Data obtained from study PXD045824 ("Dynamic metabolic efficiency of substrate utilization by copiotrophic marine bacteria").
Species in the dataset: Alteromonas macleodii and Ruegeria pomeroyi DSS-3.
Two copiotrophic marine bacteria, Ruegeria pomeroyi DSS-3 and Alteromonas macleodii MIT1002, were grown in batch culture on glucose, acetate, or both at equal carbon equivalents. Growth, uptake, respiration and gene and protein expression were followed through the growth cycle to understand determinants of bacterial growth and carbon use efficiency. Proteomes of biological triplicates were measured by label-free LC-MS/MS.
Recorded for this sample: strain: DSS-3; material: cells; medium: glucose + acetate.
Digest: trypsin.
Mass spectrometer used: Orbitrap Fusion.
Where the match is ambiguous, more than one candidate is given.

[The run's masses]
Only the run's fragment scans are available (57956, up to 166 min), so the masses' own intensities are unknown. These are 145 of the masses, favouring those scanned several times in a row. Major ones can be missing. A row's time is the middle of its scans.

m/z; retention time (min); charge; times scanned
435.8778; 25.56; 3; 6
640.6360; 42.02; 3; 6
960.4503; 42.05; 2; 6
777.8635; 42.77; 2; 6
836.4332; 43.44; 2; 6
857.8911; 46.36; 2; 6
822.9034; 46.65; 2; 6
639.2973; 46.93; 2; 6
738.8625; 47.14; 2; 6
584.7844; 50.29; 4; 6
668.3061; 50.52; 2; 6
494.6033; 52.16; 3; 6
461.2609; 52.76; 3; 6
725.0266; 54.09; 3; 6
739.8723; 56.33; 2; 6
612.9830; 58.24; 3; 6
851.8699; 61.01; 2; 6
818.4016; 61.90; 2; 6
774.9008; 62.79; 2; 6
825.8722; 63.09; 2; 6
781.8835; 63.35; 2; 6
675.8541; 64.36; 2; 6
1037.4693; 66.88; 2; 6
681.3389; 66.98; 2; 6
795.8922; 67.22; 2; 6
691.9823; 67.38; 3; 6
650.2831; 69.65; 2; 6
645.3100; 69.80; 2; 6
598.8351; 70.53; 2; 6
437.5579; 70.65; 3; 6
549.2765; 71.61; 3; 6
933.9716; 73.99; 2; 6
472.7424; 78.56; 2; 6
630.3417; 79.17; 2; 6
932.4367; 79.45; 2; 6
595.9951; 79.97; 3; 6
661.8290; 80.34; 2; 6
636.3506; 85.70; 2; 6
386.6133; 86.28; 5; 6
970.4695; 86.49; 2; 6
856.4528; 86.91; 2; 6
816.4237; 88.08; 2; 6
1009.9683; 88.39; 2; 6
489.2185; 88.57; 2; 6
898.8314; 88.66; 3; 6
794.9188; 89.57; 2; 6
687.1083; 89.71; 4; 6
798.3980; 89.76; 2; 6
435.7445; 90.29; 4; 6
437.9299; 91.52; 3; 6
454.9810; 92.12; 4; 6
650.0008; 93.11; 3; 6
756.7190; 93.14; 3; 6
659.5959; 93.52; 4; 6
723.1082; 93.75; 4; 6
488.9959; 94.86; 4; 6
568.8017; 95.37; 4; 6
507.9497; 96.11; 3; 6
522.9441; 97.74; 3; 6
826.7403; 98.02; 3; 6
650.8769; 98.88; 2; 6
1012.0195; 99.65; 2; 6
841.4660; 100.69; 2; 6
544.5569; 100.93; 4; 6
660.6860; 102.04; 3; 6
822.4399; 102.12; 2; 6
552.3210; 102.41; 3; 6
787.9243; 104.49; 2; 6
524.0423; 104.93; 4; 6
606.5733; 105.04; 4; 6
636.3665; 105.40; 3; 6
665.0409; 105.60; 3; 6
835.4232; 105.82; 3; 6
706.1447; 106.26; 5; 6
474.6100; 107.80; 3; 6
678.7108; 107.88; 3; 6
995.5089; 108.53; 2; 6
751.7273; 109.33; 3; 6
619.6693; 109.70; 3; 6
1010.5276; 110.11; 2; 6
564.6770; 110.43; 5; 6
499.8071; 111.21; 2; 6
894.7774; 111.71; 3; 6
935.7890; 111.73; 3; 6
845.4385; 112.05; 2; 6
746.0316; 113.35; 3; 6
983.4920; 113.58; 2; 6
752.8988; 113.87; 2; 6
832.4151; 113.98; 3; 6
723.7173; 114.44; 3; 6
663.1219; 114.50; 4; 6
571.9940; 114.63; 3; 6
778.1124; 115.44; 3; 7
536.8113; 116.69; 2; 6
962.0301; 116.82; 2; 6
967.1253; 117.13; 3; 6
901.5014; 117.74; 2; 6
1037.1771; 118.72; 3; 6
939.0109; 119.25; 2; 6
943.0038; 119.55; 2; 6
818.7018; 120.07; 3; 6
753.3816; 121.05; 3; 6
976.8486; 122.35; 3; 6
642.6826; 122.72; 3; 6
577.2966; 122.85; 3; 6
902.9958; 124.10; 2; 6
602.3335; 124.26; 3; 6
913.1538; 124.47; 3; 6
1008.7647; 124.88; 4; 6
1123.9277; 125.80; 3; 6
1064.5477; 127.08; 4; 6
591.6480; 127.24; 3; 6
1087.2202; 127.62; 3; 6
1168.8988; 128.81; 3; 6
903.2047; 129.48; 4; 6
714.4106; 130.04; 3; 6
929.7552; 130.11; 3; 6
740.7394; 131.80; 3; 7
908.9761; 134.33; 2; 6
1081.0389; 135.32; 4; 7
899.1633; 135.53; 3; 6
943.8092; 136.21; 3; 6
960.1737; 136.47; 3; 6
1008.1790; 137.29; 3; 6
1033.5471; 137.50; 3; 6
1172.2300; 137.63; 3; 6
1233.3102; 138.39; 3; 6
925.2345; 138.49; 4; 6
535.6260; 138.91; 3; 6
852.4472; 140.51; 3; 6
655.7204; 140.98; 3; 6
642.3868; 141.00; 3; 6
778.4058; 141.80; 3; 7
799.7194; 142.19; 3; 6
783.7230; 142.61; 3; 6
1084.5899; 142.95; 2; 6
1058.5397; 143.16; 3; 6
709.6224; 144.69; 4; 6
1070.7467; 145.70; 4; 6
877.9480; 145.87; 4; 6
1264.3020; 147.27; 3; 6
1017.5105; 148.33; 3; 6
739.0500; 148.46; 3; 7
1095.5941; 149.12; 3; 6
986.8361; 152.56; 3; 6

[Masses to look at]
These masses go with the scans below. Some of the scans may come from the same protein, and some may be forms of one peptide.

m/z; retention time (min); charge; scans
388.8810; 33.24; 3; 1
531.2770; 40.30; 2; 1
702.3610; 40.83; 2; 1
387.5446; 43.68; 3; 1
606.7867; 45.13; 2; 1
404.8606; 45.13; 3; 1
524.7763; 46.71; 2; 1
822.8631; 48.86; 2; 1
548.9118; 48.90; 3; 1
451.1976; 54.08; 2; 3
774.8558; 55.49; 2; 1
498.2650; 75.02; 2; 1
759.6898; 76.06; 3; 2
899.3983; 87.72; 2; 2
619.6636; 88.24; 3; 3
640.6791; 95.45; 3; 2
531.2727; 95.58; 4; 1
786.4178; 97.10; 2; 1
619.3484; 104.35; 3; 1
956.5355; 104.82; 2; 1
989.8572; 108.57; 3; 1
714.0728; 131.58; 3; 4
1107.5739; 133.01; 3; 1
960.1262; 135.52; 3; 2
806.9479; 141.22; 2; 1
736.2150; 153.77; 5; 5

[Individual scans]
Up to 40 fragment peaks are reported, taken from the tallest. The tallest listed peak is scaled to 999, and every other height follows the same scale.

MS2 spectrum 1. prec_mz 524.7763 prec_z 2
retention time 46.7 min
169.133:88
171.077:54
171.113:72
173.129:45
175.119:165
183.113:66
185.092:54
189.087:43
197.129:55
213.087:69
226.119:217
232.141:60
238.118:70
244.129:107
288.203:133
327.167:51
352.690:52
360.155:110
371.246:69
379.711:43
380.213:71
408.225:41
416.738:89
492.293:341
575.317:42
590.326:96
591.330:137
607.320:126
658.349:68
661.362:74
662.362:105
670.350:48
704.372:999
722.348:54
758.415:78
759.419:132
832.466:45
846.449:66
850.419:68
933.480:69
Peak annotations: 171.113 (internal-IG); 175.119 (y1); 185.092 (internal-PD-CO); 189.087 (a2); 213.087 (internal-PD); 232.141 (y2); 244.129 (internal-DK); 327.167 (b3-H2O); 352.690 (y6²⁺); 360.155 (internal-PDF); 408.225 (y7-NH3²⁺); 416.738 (y7²⁺); 492.293 (y4); 607.320 (y5); 704.372 (y6); 832.466 (y7)
Rank 1: TDKPDFIGR (prob. 0.99)
From: FAD dependent oxidoreductase/aminomethyl transferase (SPO3396, Q5LN16)

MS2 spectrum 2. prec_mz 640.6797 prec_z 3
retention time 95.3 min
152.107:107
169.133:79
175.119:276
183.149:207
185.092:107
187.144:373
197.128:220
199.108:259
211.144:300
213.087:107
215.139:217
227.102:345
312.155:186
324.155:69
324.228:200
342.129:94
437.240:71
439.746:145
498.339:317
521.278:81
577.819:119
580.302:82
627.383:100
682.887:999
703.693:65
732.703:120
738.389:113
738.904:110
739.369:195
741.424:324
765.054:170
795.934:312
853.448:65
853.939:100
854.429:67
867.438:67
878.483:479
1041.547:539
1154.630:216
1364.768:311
Peak annotations: 175.119 (y1); 183.149 (internal-PL-CO); 185.092 (internal-DP-CO); 187.144 (a2); 197.128 (b2-H2O); 199.108 (internal-PE-CO); 211.144 (internal-PL); 213.087 (internal-DP); 215.139 (b2); 227.102 (internal-PE); 312.155 (b3-H2O); 324.155 (internal-PEP); 324.228 (internal-PLL); 342.129 (internal-DPE); 437.240 (internal-PEPL); 439.746 (y7²⁺); 498.339 (y4); 521.278 (y8²⁺); 577.819 (y9²⁺); 627.383 (y5); 682.887 (y11²⁺); 738.389 (internal-PLLYHN); 741.424 (y6); 795.934 (y13²⁺); 853.448 (y14²⁺); 878.483 (y7); 1041.547 (y8); 1154.630 (y9); 1364.768 (y11)
Rank 1: LTDPEPLLYHNEPLLR (prob. 0.99)
From: FAD dependent oxidoreductase/aminomethyl transferase (SPO3396, Q5LN16)

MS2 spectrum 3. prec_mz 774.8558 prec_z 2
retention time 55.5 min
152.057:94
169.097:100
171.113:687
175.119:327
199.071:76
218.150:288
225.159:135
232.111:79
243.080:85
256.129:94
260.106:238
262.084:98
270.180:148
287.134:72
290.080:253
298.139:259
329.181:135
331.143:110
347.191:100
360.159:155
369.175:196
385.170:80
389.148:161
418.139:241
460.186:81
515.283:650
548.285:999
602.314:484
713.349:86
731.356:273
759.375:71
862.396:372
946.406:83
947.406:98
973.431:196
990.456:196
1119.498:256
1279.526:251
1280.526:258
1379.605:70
Peak annotations: 169.097 (internal-PA); 171.113 (b2); 218.150 (y2); 232.111 (internal-VC[Carbamidomethyl]-CO); 256.129 (internal-SPA); 260.106 (internal-VC[Carbamidomethyl]); 262.084 (internal-C[Carbamidomethyl]E-CO); 270.180 (b3); 290.080 (internal-C[Carbamidomethyl]E); 298.139 (internal-PAE); 329.181 (y3-H2O); 331.143 (internal-AVC[Carbamidomethyl]); 347.191 (y3); 369.175 (internal-PAEA); 385.170 (internal-ESPA); 389.148 (internal-VC[Carbamidomethyl]E); 418.139 (internal-C[Carbamidomethyl]EQ); 460.186 (internal-AVC[Carbamidomethyl]E); 515.283 (y5); 602.314 (y6); 713.349 (y7-H2O); 731.356 (y7); 862.396 (y8); 973.431 (y9-NH3); 990.456 (y9); 1119.498 (y10); 1279.526 (y11); 1280.526 (y11+i)
Rank 1: VAVC[Carbamidomethyl]EQMESPAEAK (prob. 0.99)
From: DNA mismatch repair protein MutS (mutS, Q5LWH0)

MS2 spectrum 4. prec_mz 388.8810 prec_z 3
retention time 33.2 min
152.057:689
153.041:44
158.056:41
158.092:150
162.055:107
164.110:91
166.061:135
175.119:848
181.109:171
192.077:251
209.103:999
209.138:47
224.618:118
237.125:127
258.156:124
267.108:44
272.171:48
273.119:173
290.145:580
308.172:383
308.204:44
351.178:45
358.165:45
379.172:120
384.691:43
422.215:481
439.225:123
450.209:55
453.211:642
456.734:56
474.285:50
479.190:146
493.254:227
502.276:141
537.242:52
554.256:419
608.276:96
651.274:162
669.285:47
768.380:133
Peak annotations: nothing assigned
Rank 1: unidentified
Part of the spectrum fits: AHVNADTYDR [z=3] - 175.119 (y1); 209.103 (b2); 290.145 (y2); 308.172 (b3); 422.215 (b4); 453.211 (y3); 493.254 (b5); 554.256 (y4); 608.276 (b6); 669.285 (y5)

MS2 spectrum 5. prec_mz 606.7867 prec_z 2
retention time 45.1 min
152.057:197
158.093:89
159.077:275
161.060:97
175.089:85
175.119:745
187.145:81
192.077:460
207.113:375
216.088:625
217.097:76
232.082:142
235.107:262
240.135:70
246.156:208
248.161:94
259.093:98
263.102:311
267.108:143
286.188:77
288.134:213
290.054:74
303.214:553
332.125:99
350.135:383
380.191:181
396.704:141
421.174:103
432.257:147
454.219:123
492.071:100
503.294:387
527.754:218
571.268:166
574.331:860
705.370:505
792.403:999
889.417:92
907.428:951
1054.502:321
Peak annotations: 158.093 (y1-NH3); 159.077 (b2); 175.119 (y1); 207.113 (internal-SF-CO); 217.097 (internal-SF-H2O); 235.107 (internal-SF); 263.102 (internal-FD); 286.188 (y2-NH3); 288.134 (b3-H2O); 303.214 (y2); 332.125 (internal-SFD-H2O); 350.135 (internal-SFD); 396.704 (y7²⁺); 421.174 (b4); 432.257 (y3); 454.219 (y8²⁺); 503.294 (y4); 527.754 (y9²⁺); 571.268 (y10²⁺); 574.331 (y5); 705.370 (y6); 792.403 (y7); 889.417 (y8-H2O); 907.428 (y8); 1054.502 (y9)
Rank 1: ASFDSMAAEKR (prob. 0.99)
From: DNA mismatch repair protein MutS (mutS, Q5LWH0)

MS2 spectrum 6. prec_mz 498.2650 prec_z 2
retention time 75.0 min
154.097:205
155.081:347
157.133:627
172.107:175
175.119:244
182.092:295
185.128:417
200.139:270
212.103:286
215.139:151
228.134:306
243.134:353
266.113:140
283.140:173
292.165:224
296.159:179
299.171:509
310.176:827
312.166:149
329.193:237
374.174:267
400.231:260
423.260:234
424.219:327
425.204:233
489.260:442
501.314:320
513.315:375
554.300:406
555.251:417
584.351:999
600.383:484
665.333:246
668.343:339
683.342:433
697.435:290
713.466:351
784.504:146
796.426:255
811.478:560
Peak annotations: 172.107 (a2); 182.092 (b2-H2O); 292.165 (y2-H2O); 296.159 (b3-NH3); 310.176 (y2); 374.174 (internal-LEM); 423.260 (y3); 424.219 (b4-H2O); 425.204 (b4-NH3); 489.260 (parent-H2O²⁺); 554.300 (y4); 665.333 (y5-H2O); 668.343 (b6-H2O); 683.342 (y5); 796.426 (y6)
Rank 1: QALEMLYK (prob. 0.99)
From: DNA mismatch repair protein MutS (mutS, Q5LWH0)
Probable co-eluting peptide: ALNIALAGPR [z=2] - 175.119 (y1); 185.128 (b2); 299.171 (b3); 329.193 (y3); 400.231 (y4); 513.315 (y5); 584.351 (y6); 697.435 (y7); 811.478 (y8)

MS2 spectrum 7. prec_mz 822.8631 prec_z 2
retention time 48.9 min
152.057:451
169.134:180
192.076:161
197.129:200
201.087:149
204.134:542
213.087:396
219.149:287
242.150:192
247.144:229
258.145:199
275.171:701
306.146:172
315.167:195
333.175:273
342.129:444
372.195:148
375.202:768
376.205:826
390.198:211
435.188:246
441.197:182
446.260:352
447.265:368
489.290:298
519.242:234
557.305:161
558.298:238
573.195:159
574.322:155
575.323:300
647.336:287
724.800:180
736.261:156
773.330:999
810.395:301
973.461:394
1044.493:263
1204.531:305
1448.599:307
Peak annotations: 169.134 (a2); 197.129 (b2); 204.134 (y2); 213.087 (internal-PD); 258.145 (y3-NH3); 275.171 (y3); 342.129 (internal-PDE); 390.198 (y4); 441.197 (b4); 519.242 (y5); 573.195 (internal-PDEC[Carbamidomethyl]A); 647.336 (y6); 724.800 (y12²⁺); 736.261 (internal-PDEC[Carbamidomethyl]AY); 773.330 (y13²⁺); 810.395 (y7); 973.461 (y8); 1044.493 (y9); 1204.531 (y10); 1448.599 (y12)
Rank 1: VPDEC[Carbamidomethyl]AYYKEDAGK (prob. 0.99)
From: FAD dependent oxidoreductase/aminomethyl transferase (SPO3396, Q5LN16)

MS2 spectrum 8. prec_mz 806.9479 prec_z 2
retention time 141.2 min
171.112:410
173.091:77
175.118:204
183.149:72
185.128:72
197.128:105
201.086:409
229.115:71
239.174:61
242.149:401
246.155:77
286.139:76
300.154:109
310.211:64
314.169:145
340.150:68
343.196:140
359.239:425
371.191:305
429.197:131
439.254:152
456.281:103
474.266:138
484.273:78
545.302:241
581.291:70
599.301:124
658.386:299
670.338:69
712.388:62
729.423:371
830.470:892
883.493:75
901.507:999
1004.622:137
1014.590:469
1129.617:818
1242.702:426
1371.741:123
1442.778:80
Peak annotations: 171.112 (b2); 173.091 (internal-AT); 175.118 (y1); 185.128 (internal-LA); 201.086 (internal-AE); 242.149 (b3); 246.155 (y2); 300.154 (internal-DLA); 314.169 (internal-LAE); 343.196 (a4); 359.239 (y3); 371.191 (b4); 429.197 (internal-AELD); 456.281 (a5); 474.266 (y4); 484.273 (b5); 545.302 (y5); 581.291 (b6-H2O); 599.301 (b6); 658.386 (y6); 712.388 (b7); 729.423 (y7); 830.470 (y8); 883.493 (y9-H2O); 901.507 (y9); 1014.590 (y10); 1129.617 (y11); 1242.702 (y12); 1371.741 (y13); 1442.778 (y14)
Rank 1: GLAELDLATALADLAR (prob. 0.99)
From: DNA mismatch repair protein MutS (mutS, Q5LWH0)

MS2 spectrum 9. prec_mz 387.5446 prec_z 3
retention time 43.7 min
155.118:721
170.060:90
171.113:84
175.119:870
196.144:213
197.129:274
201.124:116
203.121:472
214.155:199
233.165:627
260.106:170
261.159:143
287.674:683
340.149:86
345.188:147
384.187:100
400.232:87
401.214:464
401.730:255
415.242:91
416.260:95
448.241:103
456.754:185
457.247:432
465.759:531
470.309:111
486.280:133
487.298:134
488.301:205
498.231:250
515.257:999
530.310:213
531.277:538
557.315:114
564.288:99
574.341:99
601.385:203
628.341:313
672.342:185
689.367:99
Peak annotations: 175.119 (y1); 203.121 (a2); 260.106 (internal-MQ); 287.674 (y5²⁺); 345.188 (y6²⁺); 400.232 (internal-AATR); 401.730 (y7²⁺); 415.242 (y3-NH3); 456.754 (y8-H2O²⁺); 457.247 (y8-NH3²⁺); 465.759 (y8²⁺); 486.280 (y4-NH3); 531.277 (y9²⁺); 557.315 (y5-NH3); 574.341 (y5); 672.342 (y6-NH3); 689.367 (y6)
Rank 1: VMQIDAATRR (prob. 0.99)
From: DNA mismatch repair protein MutS (mutS, Q5LWH0)

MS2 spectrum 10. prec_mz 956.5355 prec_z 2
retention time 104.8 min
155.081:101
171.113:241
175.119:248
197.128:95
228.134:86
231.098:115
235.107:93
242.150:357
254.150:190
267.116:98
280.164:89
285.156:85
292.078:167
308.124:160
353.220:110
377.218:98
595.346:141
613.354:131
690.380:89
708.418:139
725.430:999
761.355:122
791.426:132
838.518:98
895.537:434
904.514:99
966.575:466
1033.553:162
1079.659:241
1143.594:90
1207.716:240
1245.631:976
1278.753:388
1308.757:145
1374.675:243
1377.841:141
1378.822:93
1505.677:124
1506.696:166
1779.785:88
Peak annotations: 175.119 (y1); 228.134 (internal-VQ); 285.156 (internal-GVQ); 308.124 (b3); 725.430 (y7); 838.518 (y8); 895.537 (y9); 904.514 (y18-NH3²⁺); 966.575 (y10); 1079.659 (y11); 1207.716 (y12); 1278.753 (y13)
Rank 1: SYGVQVAQLAGLPPSVVAR (prob. 0.99)
From: DNA mismatch repair protein MutS (mutS, Q5LWH0)
Probable co-eluting peptide: GLAYMEPDELTTTALER [z=2] - 171.113 (b2); 242.150 (b3); 690.380 (y6); 791.426 (y7); 1033.553 (y9); 1245.631 (y11); 1374.675 (y12)

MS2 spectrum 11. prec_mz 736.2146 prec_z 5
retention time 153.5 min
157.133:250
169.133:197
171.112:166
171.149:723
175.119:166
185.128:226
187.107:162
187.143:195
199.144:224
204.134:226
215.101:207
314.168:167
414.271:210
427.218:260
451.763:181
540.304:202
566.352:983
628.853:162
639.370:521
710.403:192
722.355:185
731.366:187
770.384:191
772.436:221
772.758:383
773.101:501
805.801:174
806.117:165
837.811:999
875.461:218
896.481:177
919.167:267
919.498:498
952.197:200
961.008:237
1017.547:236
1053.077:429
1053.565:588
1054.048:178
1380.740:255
Peak annotations: 157.133 (a2); 185.128 (b2); 187.107 (y2-NH3); 204.134 (y2); 314.168 (internal-VVD); 414.271 (y4); 427.218 (internal-PSEL); 540.304 (internal-PSELL); 566.352 (y10²⁺); 639.370 (internal-PSELLV); 772.436 (y20³⁺); 837.811 (y22³⁺); 919.167 (y24³⁺); 919.498 (y24³⁺+i); 952.197 (y25³⁺)
Rank 1: LAPSELLVVDEPVFQQLRPLADDHRIPLTPLGK (prob. 0.90)
From: DNA mismatch repair protein MutS (mutS, Q5LWH0)

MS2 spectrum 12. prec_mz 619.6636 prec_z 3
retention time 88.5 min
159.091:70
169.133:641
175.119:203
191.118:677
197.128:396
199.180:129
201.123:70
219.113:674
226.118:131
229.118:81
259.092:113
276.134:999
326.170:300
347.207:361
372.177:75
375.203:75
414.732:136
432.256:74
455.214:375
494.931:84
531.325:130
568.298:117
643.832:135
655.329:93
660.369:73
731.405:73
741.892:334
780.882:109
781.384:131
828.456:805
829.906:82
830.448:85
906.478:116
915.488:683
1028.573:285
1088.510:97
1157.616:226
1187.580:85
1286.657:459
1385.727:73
Peak annotations: 169.133 (internal-VP-CO); 175.119 (y1); 191.118 (a2); 197.128 (internal-VP); 201.123 (internal-LS); 219.113 (b2); 229.118 (internal-VE); 259.092 (internal-EE); 276.134 (b3); 326.170 (internal-PVE); 347.207 (a4); 372.177 (internal-EEL); 375.203 (b4); 414.732 (y7²⁺); 432.256 (y3); 455.214 (internal-PVEE); 531.325 (y4); 568.298 (internal-PVEEL); 643.832 (y11²⁺); 655.329 (internal-PVEELS); 660.369 (y5); 731.405 (y6); 741.892 (y13²⁺); 828.456 (y7); 915.488 (y8); 1028.573 (y9); 1157.616 (y10); 1286.657 (y11); 1385.727 (y12)
Rank 1: AFGVPVEELSPAEVKER (prob. 0.99)
From: FAD dependent oxidoreductase/aminomethyl transferase (SPO3396, Q5LN16)

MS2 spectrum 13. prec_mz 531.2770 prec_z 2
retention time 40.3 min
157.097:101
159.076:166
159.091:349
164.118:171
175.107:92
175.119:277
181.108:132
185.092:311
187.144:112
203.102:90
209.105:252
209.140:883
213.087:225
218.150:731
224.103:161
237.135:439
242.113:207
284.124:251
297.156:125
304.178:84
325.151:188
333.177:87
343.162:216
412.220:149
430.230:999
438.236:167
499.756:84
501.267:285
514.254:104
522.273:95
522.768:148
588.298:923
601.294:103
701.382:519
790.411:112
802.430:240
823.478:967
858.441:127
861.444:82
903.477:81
Peak annotations: 159.076 (b2); 175.107 (internal-TT-CO); 185.092 (internal-PD-CO); 203.102 (internal-TT); 213.087 (internal-PD); 218.150 (y2); 242.113 (b3-H2O); 284.124 (internal-APD); 333.177 (y3); 343.162 (b4-H2O); 412.220 (y4-H2O); 430.230 (y4); 501.267 (y5); 522.273 (parent-H2O²⁺); 522.768 (parent-NH3²⁺); 588.298 (y6); 701.382 (y7); 802.430 (y8); 903.477 (y9)
Rank 1: GTTTLSAPDAK (prob. 0.99)
From: Large ribosomal subunit protein bL35 (rpmI, Q5LMG4)

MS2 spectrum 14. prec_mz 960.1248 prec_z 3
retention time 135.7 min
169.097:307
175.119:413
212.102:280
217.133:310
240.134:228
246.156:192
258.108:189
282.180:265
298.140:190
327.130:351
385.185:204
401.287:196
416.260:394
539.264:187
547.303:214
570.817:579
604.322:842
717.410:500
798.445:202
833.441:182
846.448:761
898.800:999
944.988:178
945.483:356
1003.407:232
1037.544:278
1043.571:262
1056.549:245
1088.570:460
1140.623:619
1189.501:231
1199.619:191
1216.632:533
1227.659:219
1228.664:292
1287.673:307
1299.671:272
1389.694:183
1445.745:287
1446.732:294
Peak annotations: 169.097 (b2-H2O); 175.119 (y1); 212.102 (internal-PN); 246.156 (y2); 258.108 (internal-QE); 327.130 (internal-PND); 416.260 (y4); 547.303 (y5); 604.322 (y6); 717.410 (y7); 846.448 (y8); 1088.570 (y10); 1189.501 (b11); 1199.619 (y11-NH3); 1216.632 (y11); 1287.673 (y12); 1445.745 (y14)
Rank 1: VSPNDFSNDVNPFGTAQEIELGMGLAR (prob. 0.90)
From: FAD dependent oxidoreductase/aminomethyl transferase (SPO3396, Q5LN16)

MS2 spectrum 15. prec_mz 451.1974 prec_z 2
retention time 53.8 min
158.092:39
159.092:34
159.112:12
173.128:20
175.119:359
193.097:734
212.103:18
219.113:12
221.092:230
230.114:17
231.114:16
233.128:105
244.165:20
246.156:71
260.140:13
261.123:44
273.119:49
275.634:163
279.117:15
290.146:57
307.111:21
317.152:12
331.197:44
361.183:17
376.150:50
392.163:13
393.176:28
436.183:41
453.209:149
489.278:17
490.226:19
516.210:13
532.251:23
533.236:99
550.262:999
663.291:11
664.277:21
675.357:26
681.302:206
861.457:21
Peak annotations: 158.092 (y1-NH3); 175.119 (y1); 193.097 (a2); 221.092 (b2); 233.128 (internal-PY-CO); 261.123 (internal-PY); 273.119 (y2-NH3); 275.634 (y4²⁺); 290.146 (y2); 376.150 (internal-PYD); 392.163 (internal-YMP); 436.183 (y3-NH3); 453.209 (y3); 532.251 (y4-H2O); 533.236 (y4-NH3); 550.262 (y4); 663.291 (y5-H2O); 664.277 (y5-NH3); 681.302 (y5)
Rank 1: GYMPYDR (prob. 0.99)
From: Large ribosomal subunit protein bL35 (rpmI, Q5LMG4)
Probable co-eluting peptide: GTQTVSVWKDAR [z=3] - 246.156 (y2); 361.183 (y3); 489.278 (y4); 675.357 (y5); 861.457 (y7)

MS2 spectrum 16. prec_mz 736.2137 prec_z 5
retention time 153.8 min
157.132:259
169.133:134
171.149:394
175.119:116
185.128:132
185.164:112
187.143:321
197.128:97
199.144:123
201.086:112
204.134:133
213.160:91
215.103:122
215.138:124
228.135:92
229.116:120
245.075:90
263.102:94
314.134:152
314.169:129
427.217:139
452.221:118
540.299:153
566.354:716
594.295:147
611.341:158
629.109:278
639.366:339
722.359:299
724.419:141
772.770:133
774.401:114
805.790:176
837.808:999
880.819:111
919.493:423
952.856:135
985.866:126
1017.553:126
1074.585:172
Same precursor as scan 11 and at about the same time. The peaks in common include that scan's b2, y2, y10²⁺ and y22³⁺.
Peak annotations: 157.132 (a2); 185.128 (b2); 204.134 (y2); 314.134 (internal-PSE); 314.169 (internal-VVD); 427.217 (internal-PSEL); 540.299 (internal-PSELL); 566.354 (y10²⁺); 611.341 (b6); 639.366 (internal-PSELLV); 724.419 (b7); 837.808 (y22³⁺); 880.819 (y23³⁺)
Rank 1: LAPSELLVVDEPVFQQLRPLADDHRIPLTPLGK (prob. 0.60)
From: DNA mismatch repair protein MutS (mutS, Q5LWH0), if the peptide is right

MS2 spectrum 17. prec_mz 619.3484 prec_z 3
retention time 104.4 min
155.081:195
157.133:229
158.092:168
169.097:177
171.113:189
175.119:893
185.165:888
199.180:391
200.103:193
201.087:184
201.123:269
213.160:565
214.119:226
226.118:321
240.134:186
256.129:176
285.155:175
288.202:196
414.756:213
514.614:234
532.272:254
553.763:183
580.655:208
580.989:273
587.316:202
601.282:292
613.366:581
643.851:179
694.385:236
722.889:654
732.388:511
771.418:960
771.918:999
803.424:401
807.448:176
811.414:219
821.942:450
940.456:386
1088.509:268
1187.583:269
Peak annotations: 158.092 (y1-NH3); 175.119 (y1); 185.165 (a2); 213.160 (b2); 256.129 (internal-TPG); 414.756 (y7²⁺); 514.614 (y14³⁺); 587.316 (y10²⁺); 643.851 (y11²⁺); 694.385 (y12²⁺); 722.889 (y13²⁺); 771.418 (y14²⁺); 771.918 (y14²⁺+i); 821.942 (y15²⁺)
Rank 1: LVTPGTLTEDALLEARR via the M+1 peak (prob. 0.99)
From: DNA mismatch repair protein MutS (mutS, Q5LWH0)

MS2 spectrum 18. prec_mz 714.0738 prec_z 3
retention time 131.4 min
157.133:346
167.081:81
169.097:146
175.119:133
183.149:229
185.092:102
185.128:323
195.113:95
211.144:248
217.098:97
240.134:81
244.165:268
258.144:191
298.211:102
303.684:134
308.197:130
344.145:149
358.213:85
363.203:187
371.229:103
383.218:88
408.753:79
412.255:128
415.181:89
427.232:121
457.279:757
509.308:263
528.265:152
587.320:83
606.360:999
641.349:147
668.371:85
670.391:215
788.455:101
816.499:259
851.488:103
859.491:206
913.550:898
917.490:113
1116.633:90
Peak annotations: 157.133 (a2); 169.097 (internal-AP); 183.149 (internal-LP-CO); 185.128 (b2); 195.113 (internal-PP); 211.144 (internal-LP); 240.134 (internal-AAP); 244.165 (y2); 298.211 (b3); 303.684 (y6²⁺); 308.197 (internal-PPL); 344.145 (internal-IDD); 358.213 (internal-PLF); 363.203 (internal-PPPA); 408.753 (y8²⁺); 412.255 (y4); 457.279 (y9²⁺); 509.308 (y5); 528.265 (b5); 587.320 (internal-PLFSAA); 606.360 (y6); 641.349 (b6); 816.499 (y8); 851.488 (b8); 913.550 (y9)
Rank 1: ALIDDLPLFSAAPPLPPPAPK (prob. 0.99)
From: DNA mismatch repair protein MutS (mutS, Q5LWH0)
Probable co-eluting peptide: TGVLIGSGIGGLGSIAETANLIK [z=3] - 258.144 (b3); 371.229 (b4); 788.455 (y7); 859.491 (y8)

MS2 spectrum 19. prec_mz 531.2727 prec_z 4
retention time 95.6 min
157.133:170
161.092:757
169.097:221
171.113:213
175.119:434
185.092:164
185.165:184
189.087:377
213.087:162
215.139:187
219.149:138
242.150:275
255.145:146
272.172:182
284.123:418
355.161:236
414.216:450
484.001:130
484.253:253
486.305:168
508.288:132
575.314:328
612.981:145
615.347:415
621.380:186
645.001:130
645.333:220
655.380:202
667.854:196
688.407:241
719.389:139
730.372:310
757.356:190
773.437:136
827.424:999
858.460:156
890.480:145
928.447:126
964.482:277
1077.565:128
Peak annotations: 161.092 (a2); 169.097 (internal-PA); 175.119 (y1); 185.092 (internal-SP); 189.087 (b2); 213.087 (internal-PD); 215.139 (internal-LT); 255.145 (y2-NH3); 272.172 (y2); 284.123 (internal-PAD); 355.161 (internal-PADA); 414.216 (y7²⁺); 484.001 (y17⁴⁺); 484.253 (y17⁴⁺+i); 486.305 (y4); 508.288 (internal-KEIH); 615.347 (y5); 645.001 (y17³⁺); 645.333 (y17³⁺+i); 667.854 (y11²⁺); 730.372 (y6); 827.424 (y7); 964.482 (y8); 1077.565 (y9)
Rank 1: TSPADAMLKEIHPDELTPR via the M+1 peak (prob. 0.99)
From: DNA mismatch repair protein MutS (mutS, Q5LWH0)

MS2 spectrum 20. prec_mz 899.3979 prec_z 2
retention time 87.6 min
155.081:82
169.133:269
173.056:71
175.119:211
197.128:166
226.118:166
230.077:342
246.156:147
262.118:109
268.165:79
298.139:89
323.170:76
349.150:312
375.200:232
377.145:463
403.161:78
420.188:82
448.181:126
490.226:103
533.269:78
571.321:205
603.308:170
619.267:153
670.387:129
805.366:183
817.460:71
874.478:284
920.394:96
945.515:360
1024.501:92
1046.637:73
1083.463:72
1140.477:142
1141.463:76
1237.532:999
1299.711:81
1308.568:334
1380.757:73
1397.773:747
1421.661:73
Peak annotations: 155.081 (internal-PG); 173.056 (b2); 175.119 (y1); 226.118 (internal-APG); 230.077 (b3); 246.156 (y2); 262.118 (internal-GGF); 349.150 (a4); 375.200 (y3); 377.145 (b4); 490.226 (b5); 603.308 (y5); 619.267 (y11²⁺); 805.366 (y7); 920.394 (y8); 1083.463 (y9); 1140.477 (y10); 1237.532 (y11); 1308.568 (b13); 1421.661 (y13)
Rank 1: DGGFIAPGYDSDLDEAR (prob. 0.99)
From: DNA mismatch repair protein MutS (mutS, Q5LWH0)

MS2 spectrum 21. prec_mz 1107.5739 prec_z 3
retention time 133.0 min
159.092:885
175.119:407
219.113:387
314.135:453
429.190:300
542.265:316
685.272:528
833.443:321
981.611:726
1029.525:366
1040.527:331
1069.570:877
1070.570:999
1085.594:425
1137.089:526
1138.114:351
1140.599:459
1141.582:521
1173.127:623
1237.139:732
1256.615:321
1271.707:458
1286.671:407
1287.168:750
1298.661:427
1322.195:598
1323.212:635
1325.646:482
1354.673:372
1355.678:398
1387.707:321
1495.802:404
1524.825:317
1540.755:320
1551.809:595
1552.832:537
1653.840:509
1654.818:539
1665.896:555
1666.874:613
Peak annotations: 159.092 (imm. W); 314.135 (internal-PTD); 429.190 (b3); 542.265 (b4); 833.443 (y17²⁺); 981.611 (y10); 1040.527 (b9); 1141.582 (b10); 1323.212 (y27-H2O²⁺); 1354.673 (b13); 1355.678 (b13+i); 1540.755 (b14); 1551.809 (y16-NH3); 1653.840 (b15); 1665.896 (y17)
Rank 1: YQHINLDGVTGGVWLPTDGQADPANIALALAK via the M+2 peak (prob. 0.85)
From: FAD dependent oxidoreductase/aminomethyl transferase (SPO3396, Q5LN16)

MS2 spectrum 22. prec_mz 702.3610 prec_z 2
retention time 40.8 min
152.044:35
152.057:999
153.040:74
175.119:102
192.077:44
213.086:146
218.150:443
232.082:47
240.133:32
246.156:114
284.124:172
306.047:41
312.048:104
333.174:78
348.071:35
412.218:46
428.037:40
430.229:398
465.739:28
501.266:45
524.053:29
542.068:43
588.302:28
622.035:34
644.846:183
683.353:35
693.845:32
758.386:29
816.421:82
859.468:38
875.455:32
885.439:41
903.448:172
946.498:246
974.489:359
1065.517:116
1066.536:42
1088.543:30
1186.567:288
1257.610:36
Relative to scan 13, the neutral mass is about 342.17 Da heavier. The peaks in common include scan 13's y2, y3, y4, y5 and y6.
Peak annotations: 213.086 (internal-PD); 218.150 (y2); 284.124 (internal-APD); 333.174 (y3); 412.218 (y4-H2O); 430.229 (y4); 501.266 (y5); 588.302 (y6); 644.846 (y13²⁺); 693.845 (parent-NH3²⁺); 816.421 (b8); 875.455 (a9); 885.439 (b9-H2O); 903.448 (b9); 946.498 (a10); 974.489 (b10); 1186.567 (b12); 1257.610 (b13)
Rank 1: DARGTTTLSAPDAK (prob. 0.99)
From: Large ribosomal subunit protein bL35 (rpmI, Q5LMG4)

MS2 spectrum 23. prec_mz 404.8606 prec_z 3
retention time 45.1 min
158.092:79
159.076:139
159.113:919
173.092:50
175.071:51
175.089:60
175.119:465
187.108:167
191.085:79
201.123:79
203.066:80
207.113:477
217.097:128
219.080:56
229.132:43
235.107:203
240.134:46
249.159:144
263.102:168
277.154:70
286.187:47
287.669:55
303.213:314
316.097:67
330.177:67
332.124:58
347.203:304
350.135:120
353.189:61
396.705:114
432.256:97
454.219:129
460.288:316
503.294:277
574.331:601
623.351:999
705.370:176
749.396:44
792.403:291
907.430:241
Same neutral mass as scan 5, in a different charge state and at about the same time. The peaks in common include scan 5's y3, y4, y5, y6, y7, y7²⁺, y8 and y8²⁺.
Peak annotations: 158.092 (y1-NH3); 159.076 (b2); 175.119 (y1); 286.187 (y2-NH3); 287.669 (y5²⁺); 303.213 (y2); 332.124 (internal-SFD-H2O); 350.135 (internal-SFD); 353.189 (y6²⁺); 396.705 (y7²⁺); 432.256 (y3); 454.219 (y8²⁺); 503.294 (y4); 574.331 (y5); 705.370 (y6); 792.403 (y7); 907.430 (y8)
Rank 1: ASFDSMAAEKR (prob. 0.99)
From: DNA mismatch repair protein MutS (mutS, Q5LWH0)

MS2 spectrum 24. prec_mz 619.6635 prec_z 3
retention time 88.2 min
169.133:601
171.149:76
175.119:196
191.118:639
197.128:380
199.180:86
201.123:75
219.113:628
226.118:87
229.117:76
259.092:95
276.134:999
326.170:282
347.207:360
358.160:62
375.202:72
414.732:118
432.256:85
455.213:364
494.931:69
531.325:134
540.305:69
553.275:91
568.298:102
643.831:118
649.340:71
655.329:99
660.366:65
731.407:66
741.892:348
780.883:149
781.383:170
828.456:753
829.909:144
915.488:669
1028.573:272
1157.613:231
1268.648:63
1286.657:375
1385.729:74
The same precursor as scan 12 and at about the same time. Recurring here: scan 12's y7²⁺, y8, y9, y10, y11, y11²⁺, y12 and y13²⁺.
Peak annotations: 169.133 (internal-VP-CO); 175.119 (y1); 191.118 (a2); 197.128 (internal-VP); 201.123 (internal-LS); 219.113 (b2); 229.117 (internal-VE); 259.092 (internal-EE); 276.134 (b3); 326.170 (internal-PVE); 347.207 (a4); 358.160 (internal-VEE); 375.202 (b4); 414.732 (y7²⁺); 432.256 (y3); 455.213 (internal-PVEE); 531.325 (y4); 568.298 (internal-PVEEL); 643.831 (y11²⁺); 655.329 (internal-PVEELS); 660.366 (y5); 731.407 (y6); 741.892 (y13²⁺); 828.456 (y7); 915.488 (y8); 1028.573 (y9); 1157.613 (y10); 1268.648 (y11-H2O); 1286.657 (y11); 1385.729 (y12)
Rank 1: AFGVPVEELSPAEVKER (prob. 0.99)
From: FAD dependent oxidoreductase/aminomethyl transferase (SPO3396, Q5LN16)

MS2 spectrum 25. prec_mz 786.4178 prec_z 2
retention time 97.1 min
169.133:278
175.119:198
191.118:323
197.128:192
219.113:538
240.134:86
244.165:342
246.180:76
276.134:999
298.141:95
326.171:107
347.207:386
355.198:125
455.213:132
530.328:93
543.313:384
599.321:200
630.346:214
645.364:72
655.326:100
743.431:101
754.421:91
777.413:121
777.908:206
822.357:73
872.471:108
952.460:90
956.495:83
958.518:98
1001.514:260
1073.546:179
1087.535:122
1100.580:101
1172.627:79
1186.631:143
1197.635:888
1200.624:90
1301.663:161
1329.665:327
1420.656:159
Compared with scan 24, the neutral mass is about 285.15 Da lighter. Shared peaks include that scan's b2 and b3. Moved by the same mass: scan 24's y4 to 246.180 (y2 here), y7 to 543.313 (y5 here), y8 to 630.346 (y6 here), y9 to 743.431 (y7 here), y10 to 872.471 (y8 here).
Peak annotations: 169.133 (internal-VP-CO); 191.118 (a2); 197.128 (internal-VP); 219.113 (b2); 246.180 (y2); 276.134 (b3); 298.141 (internal-PAE); 326.171 (internal-PVE); 455.213 (internal-PVEE); 543.313 (y5); 599.321 (y11²⁺); 630.346 (y6); 655.326 (internal-PVEELS); 743.431 (y7); 777.413 (parent-H2O²⁺); 777.908 (parent-NH3²⁺); 872.471 (y8); 1001.514 (y9); 1100.580 (y10)
Rank 1: AFGVPVEELSPAEVK (prob. 0.99)
From: FAD dependent oxidoreductase/aminomethyl transferase (SPO3396, Q5LN16)
Probable co-eluting peptide: RNEILQMAMLEPK [z=2] - 244.165 (y2); 754.421 (b6); 956.495 (b8); 1087.535 (b9); 1200.624 (b10); 1329.665 (b11)

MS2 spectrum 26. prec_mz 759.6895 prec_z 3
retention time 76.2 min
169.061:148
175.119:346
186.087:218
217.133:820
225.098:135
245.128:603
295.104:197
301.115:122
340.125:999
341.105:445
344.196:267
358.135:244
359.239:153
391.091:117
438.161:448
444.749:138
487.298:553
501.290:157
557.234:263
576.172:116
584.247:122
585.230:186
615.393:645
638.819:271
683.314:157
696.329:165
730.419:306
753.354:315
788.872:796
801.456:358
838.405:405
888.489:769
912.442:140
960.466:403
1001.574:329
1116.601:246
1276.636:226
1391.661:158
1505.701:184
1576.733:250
Peak annotations: 169.061 (b2-NH3); 175.119 (y1); 186.087 (b2); 217.133 (internal-PF-CO); 225.098 (b3-H2O); 245.128 (internal-PF); 301.115 (internal-AND); 340.125 (b4-H2O); 341.105 (b4-NH3); 344.196 (internal-PFV); 358.135 (b4); 359.239 (y3); 391.091 (internal-DC[Carbamidomethyl]D); 438.161 (b5-NH3); 444.749 (y9²⁺); 487.298 (y5); 501.290 (y10²⁺); 584.247 (b6-H2O); 585.230 (b6-NH3); 615.393 (y6); 638.819 (y12²⁺); 683.314 (b7-H2O); 696.329 (y13²⁺); 730.419 (y7); 753.354 (y14²⁺); 788.872 (y15²⁺); 801.456 (y8); 838.405 (y16²⁺); 888.489 (y9); 960.466 (y18²⁺); 1001.574 (y10); 1116.601 (y11); 1276.636 (y12); 1391.661 (y13); 1505.701 (y14); 1576.733 (y15)
Rank 1: QGGDPFVANDC[Carbamidomethyl]DLSADKGAAIR (prob. 0.99)
From: DNA mismatch repair protein MutS (mutS, Q5LWH0)

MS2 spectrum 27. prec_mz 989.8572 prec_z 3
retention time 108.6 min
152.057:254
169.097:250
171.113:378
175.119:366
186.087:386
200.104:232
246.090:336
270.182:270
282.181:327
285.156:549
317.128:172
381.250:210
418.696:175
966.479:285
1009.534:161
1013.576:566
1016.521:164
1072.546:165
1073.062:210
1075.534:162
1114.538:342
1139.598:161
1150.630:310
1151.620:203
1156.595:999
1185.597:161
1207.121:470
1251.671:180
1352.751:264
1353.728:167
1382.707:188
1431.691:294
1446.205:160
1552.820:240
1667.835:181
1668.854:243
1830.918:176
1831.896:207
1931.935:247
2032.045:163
Peak annotations: 169.097 (internal-PA); 171.113 (b2); 175.119 (y1); 186.087 (internal-GQ); 270.182 (b3); 282.181 (internal-PAL); 285.156 (internal-VGQ); 381.250 (internal-PALV); 966.479 (y19²⁺); 1013.576 (y11); 1072.546 (y21²⁺); 1150.630 (y12); 1156.595 (y23²⁺); 1207.121 (y24²⁺); 1251.671 (y13); 1552.820 (y16); 1667.835 (y17); 1830.918 (y18); 1931.935 (y19)
Rank 1: GIVGQVTPALVTYDAETTHGGSGGPVLTLR via the M+1 peak (prob. 0.90)
From: Uncharacterized protein (SPO1883, Q5LS85)

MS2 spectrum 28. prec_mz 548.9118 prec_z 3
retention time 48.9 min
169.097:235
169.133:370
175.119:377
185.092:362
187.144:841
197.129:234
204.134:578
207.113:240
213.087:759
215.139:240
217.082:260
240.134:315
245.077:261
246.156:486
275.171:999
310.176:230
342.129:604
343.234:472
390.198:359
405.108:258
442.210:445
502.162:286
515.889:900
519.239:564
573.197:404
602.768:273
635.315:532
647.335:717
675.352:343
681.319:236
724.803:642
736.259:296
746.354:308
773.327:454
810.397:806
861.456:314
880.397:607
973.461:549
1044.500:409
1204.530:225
Same neutral mass as scan 7, in a different charge state and at about the same time. The peaks in common include that scan's y5, y6, y7, y8, y9, y10, y12²⁺ and y13²⁺.
Peak annotations: 169.133 (a2); 185.092 (internal-PD-CO); 197.129 (b2); 204.134 (y2); 213.087 (internal-PD); 217.082 (internal-DE-CO); 245.077 (internal-DE); 275.171 (y3); 342.129 (internal-PDE); 390.198 (y4); 405.108 (internal-DEC[Carbamidomethyl]); 502.162 (internal-PDEC[Carbamidomethyl]); 515.889 (y13³⁺); 519.239 (y5); 573.197 (internal-PDEC[Carbamidomethyl]A); 602.768 (y10²⁺); 647.335 (y6); 724.803 (y12²⁺); 736.259 (internal-PDEC[Carbamidomethyl]AY); 773.327 (y13²⁺); 810.397 (y7); 973.461 (y8); 1044.500 (y9); 1204.530 (y10)
Rank 1: VPDEC[Carbamidomethyl]AYYKEDAGK (prob. 0.99)
From: FAD dependent oxidoreductase/aminomethyl transferase (SPO3396, Q5LN16)

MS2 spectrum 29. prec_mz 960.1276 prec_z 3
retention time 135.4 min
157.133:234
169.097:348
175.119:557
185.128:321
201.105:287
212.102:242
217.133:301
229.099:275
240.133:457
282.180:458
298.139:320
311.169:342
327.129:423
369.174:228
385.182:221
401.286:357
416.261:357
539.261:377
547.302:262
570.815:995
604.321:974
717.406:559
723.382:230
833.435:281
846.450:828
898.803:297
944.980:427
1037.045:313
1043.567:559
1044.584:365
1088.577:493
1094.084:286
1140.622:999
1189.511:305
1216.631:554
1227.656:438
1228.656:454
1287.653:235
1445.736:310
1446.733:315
The same precursor as scan 14 and at about the same time. The peaks in common include that scan's y4, y5, y6, y7, y8, y10, y11 and y14.
Peak annotations: 169.097 (b2-H2O); 175.119 (y1); 311.169 (internal-VNP); 327.129 (internal-PND); 416.261 (y4); 547.302 (y5); 604.321 (y6); 717.406 (y7); 846.450 (y8); 1088.577 (y10); 1189.511 (b11); 1216.631 (y11); 1445.736 (y14); 1446.733 (y14+i)
Rank 1: VSPNDFSNDVNPFGTAQEIELGMGLAR (prob. 0.90)
From: FAD dependent oxidoreductase/aminomethyl transferase (SPO3396, Q5LN16)

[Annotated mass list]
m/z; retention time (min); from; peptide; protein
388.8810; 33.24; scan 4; not assigned; -
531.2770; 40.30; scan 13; GTTTLSAPDAK; rpmI
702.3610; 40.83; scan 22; DARGTTTLSAPDAK; rpmI
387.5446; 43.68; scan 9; VMQIDAATRR; mutS
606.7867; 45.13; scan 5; ASFDSMAAEKR; mutS
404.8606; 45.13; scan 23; ASFDSMAAEKR; mutS
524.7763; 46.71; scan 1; TDKPDFIGR; FAD dependent oxidoreductase/aminomethyl transferase (Q5LN16)
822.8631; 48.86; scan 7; VPDEC[Carbamidomethyl]AYYKEDAGK; FAD dependent oxidoreductase/aminomethyl transferase (Q5LN16)
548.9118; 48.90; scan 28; VPDEC[Carbamidomethyl]AYYKEDAGK; FAD dependent oxidoreductase/aminomethyl transferase (Q5LN16)
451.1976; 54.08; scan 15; GYMPYDR; rpmI
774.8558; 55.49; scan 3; VAVC[Carbamidomethyl]EQMESPAEAK; mutS
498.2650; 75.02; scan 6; QALEMLYK; mutS
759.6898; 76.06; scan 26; QGGDPFVANDC[Carbamidomethyl]DLSADKGAAIR; mutS
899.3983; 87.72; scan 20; DGGFIAPGYDSDLDEAR; mutS
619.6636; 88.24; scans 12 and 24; AFGVPVEELSPAEVKER; FAD dependent oxidoreductase/aminomethyl transferase (Q5LN16)
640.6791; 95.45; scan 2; LTDPEPLLYHNEPLLR; FAD dependent oxidoreductase/aminomethyl transferase (Q5LN16)
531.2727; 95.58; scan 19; TSPADAMLKEIHPDELTPR via the M+1 peak; mutS
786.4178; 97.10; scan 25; AFGVPVEELSPAEVK; FAD dependent oxidoreductase/aminomethyl transferase (Q5LN16)
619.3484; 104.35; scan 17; LVTPGTLTEDALLEARR via the M+1 peak; mutS
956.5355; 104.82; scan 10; SYGVQVAQLAGLPPSVVAR; mutS
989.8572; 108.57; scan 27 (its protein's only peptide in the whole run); GIVGQVTPALVTYDAETTHGGSGGPVLTLR via the M+1 peak; Uncharacterized protein (Q5LS85) (rests on one peptide)
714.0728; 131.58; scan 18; ALIDDLPLFSAAPPLPPPAPK; mutS
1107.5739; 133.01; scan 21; YQHINLDGVTGGVWLPTDGQADPANIALALAK via the M+2 peak; FAD dependent oxidoreductase/aminomethyl transferase (Q5LN16)
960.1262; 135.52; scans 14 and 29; VSPNDFSNDVNPFGTAQEIELGMGLAR; FAD dependent oxidoreductase/aminomethyl transferase (Q5LN16)
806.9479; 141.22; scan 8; GLAELDLATALADLAR; mutS
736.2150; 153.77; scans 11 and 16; LAPSELLVVDEPVFQQLRPLADDHRIPLTPLGK; mutS

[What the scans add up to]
- Scans 1, 2, 7, 12, 14, 21, 24, 25, 28 and 29: 7 peptides of FAD dependent oxidoreductase/aminomethyl transferase (SPO3396, Q5LN16). These scans cover residues 114-162, 253-266, 600-626, 704-712 and 732-747 of its 816 residues.
- Scans 3, 5, 6, 8, 9, 10, 11, 17, 18, 19, 20, 23 and 26: 12 peptides of DNA mismatch repair protein MutS (mutS, Q5LWH0). These scans cover residues 84-97, 112-128, 171-214, 267-276, 426-442, 558-573, 605-626, 786-804 and 824-871 of its 877 residues. Scan 16 may belong here too.
- Scans 13, 15 and 22: 3 peptides of Large ribosomal subunit protein bL35 (rpmI, Q5LMG4). These scans cover residues 43-56 and 60-66 of its 66 residues.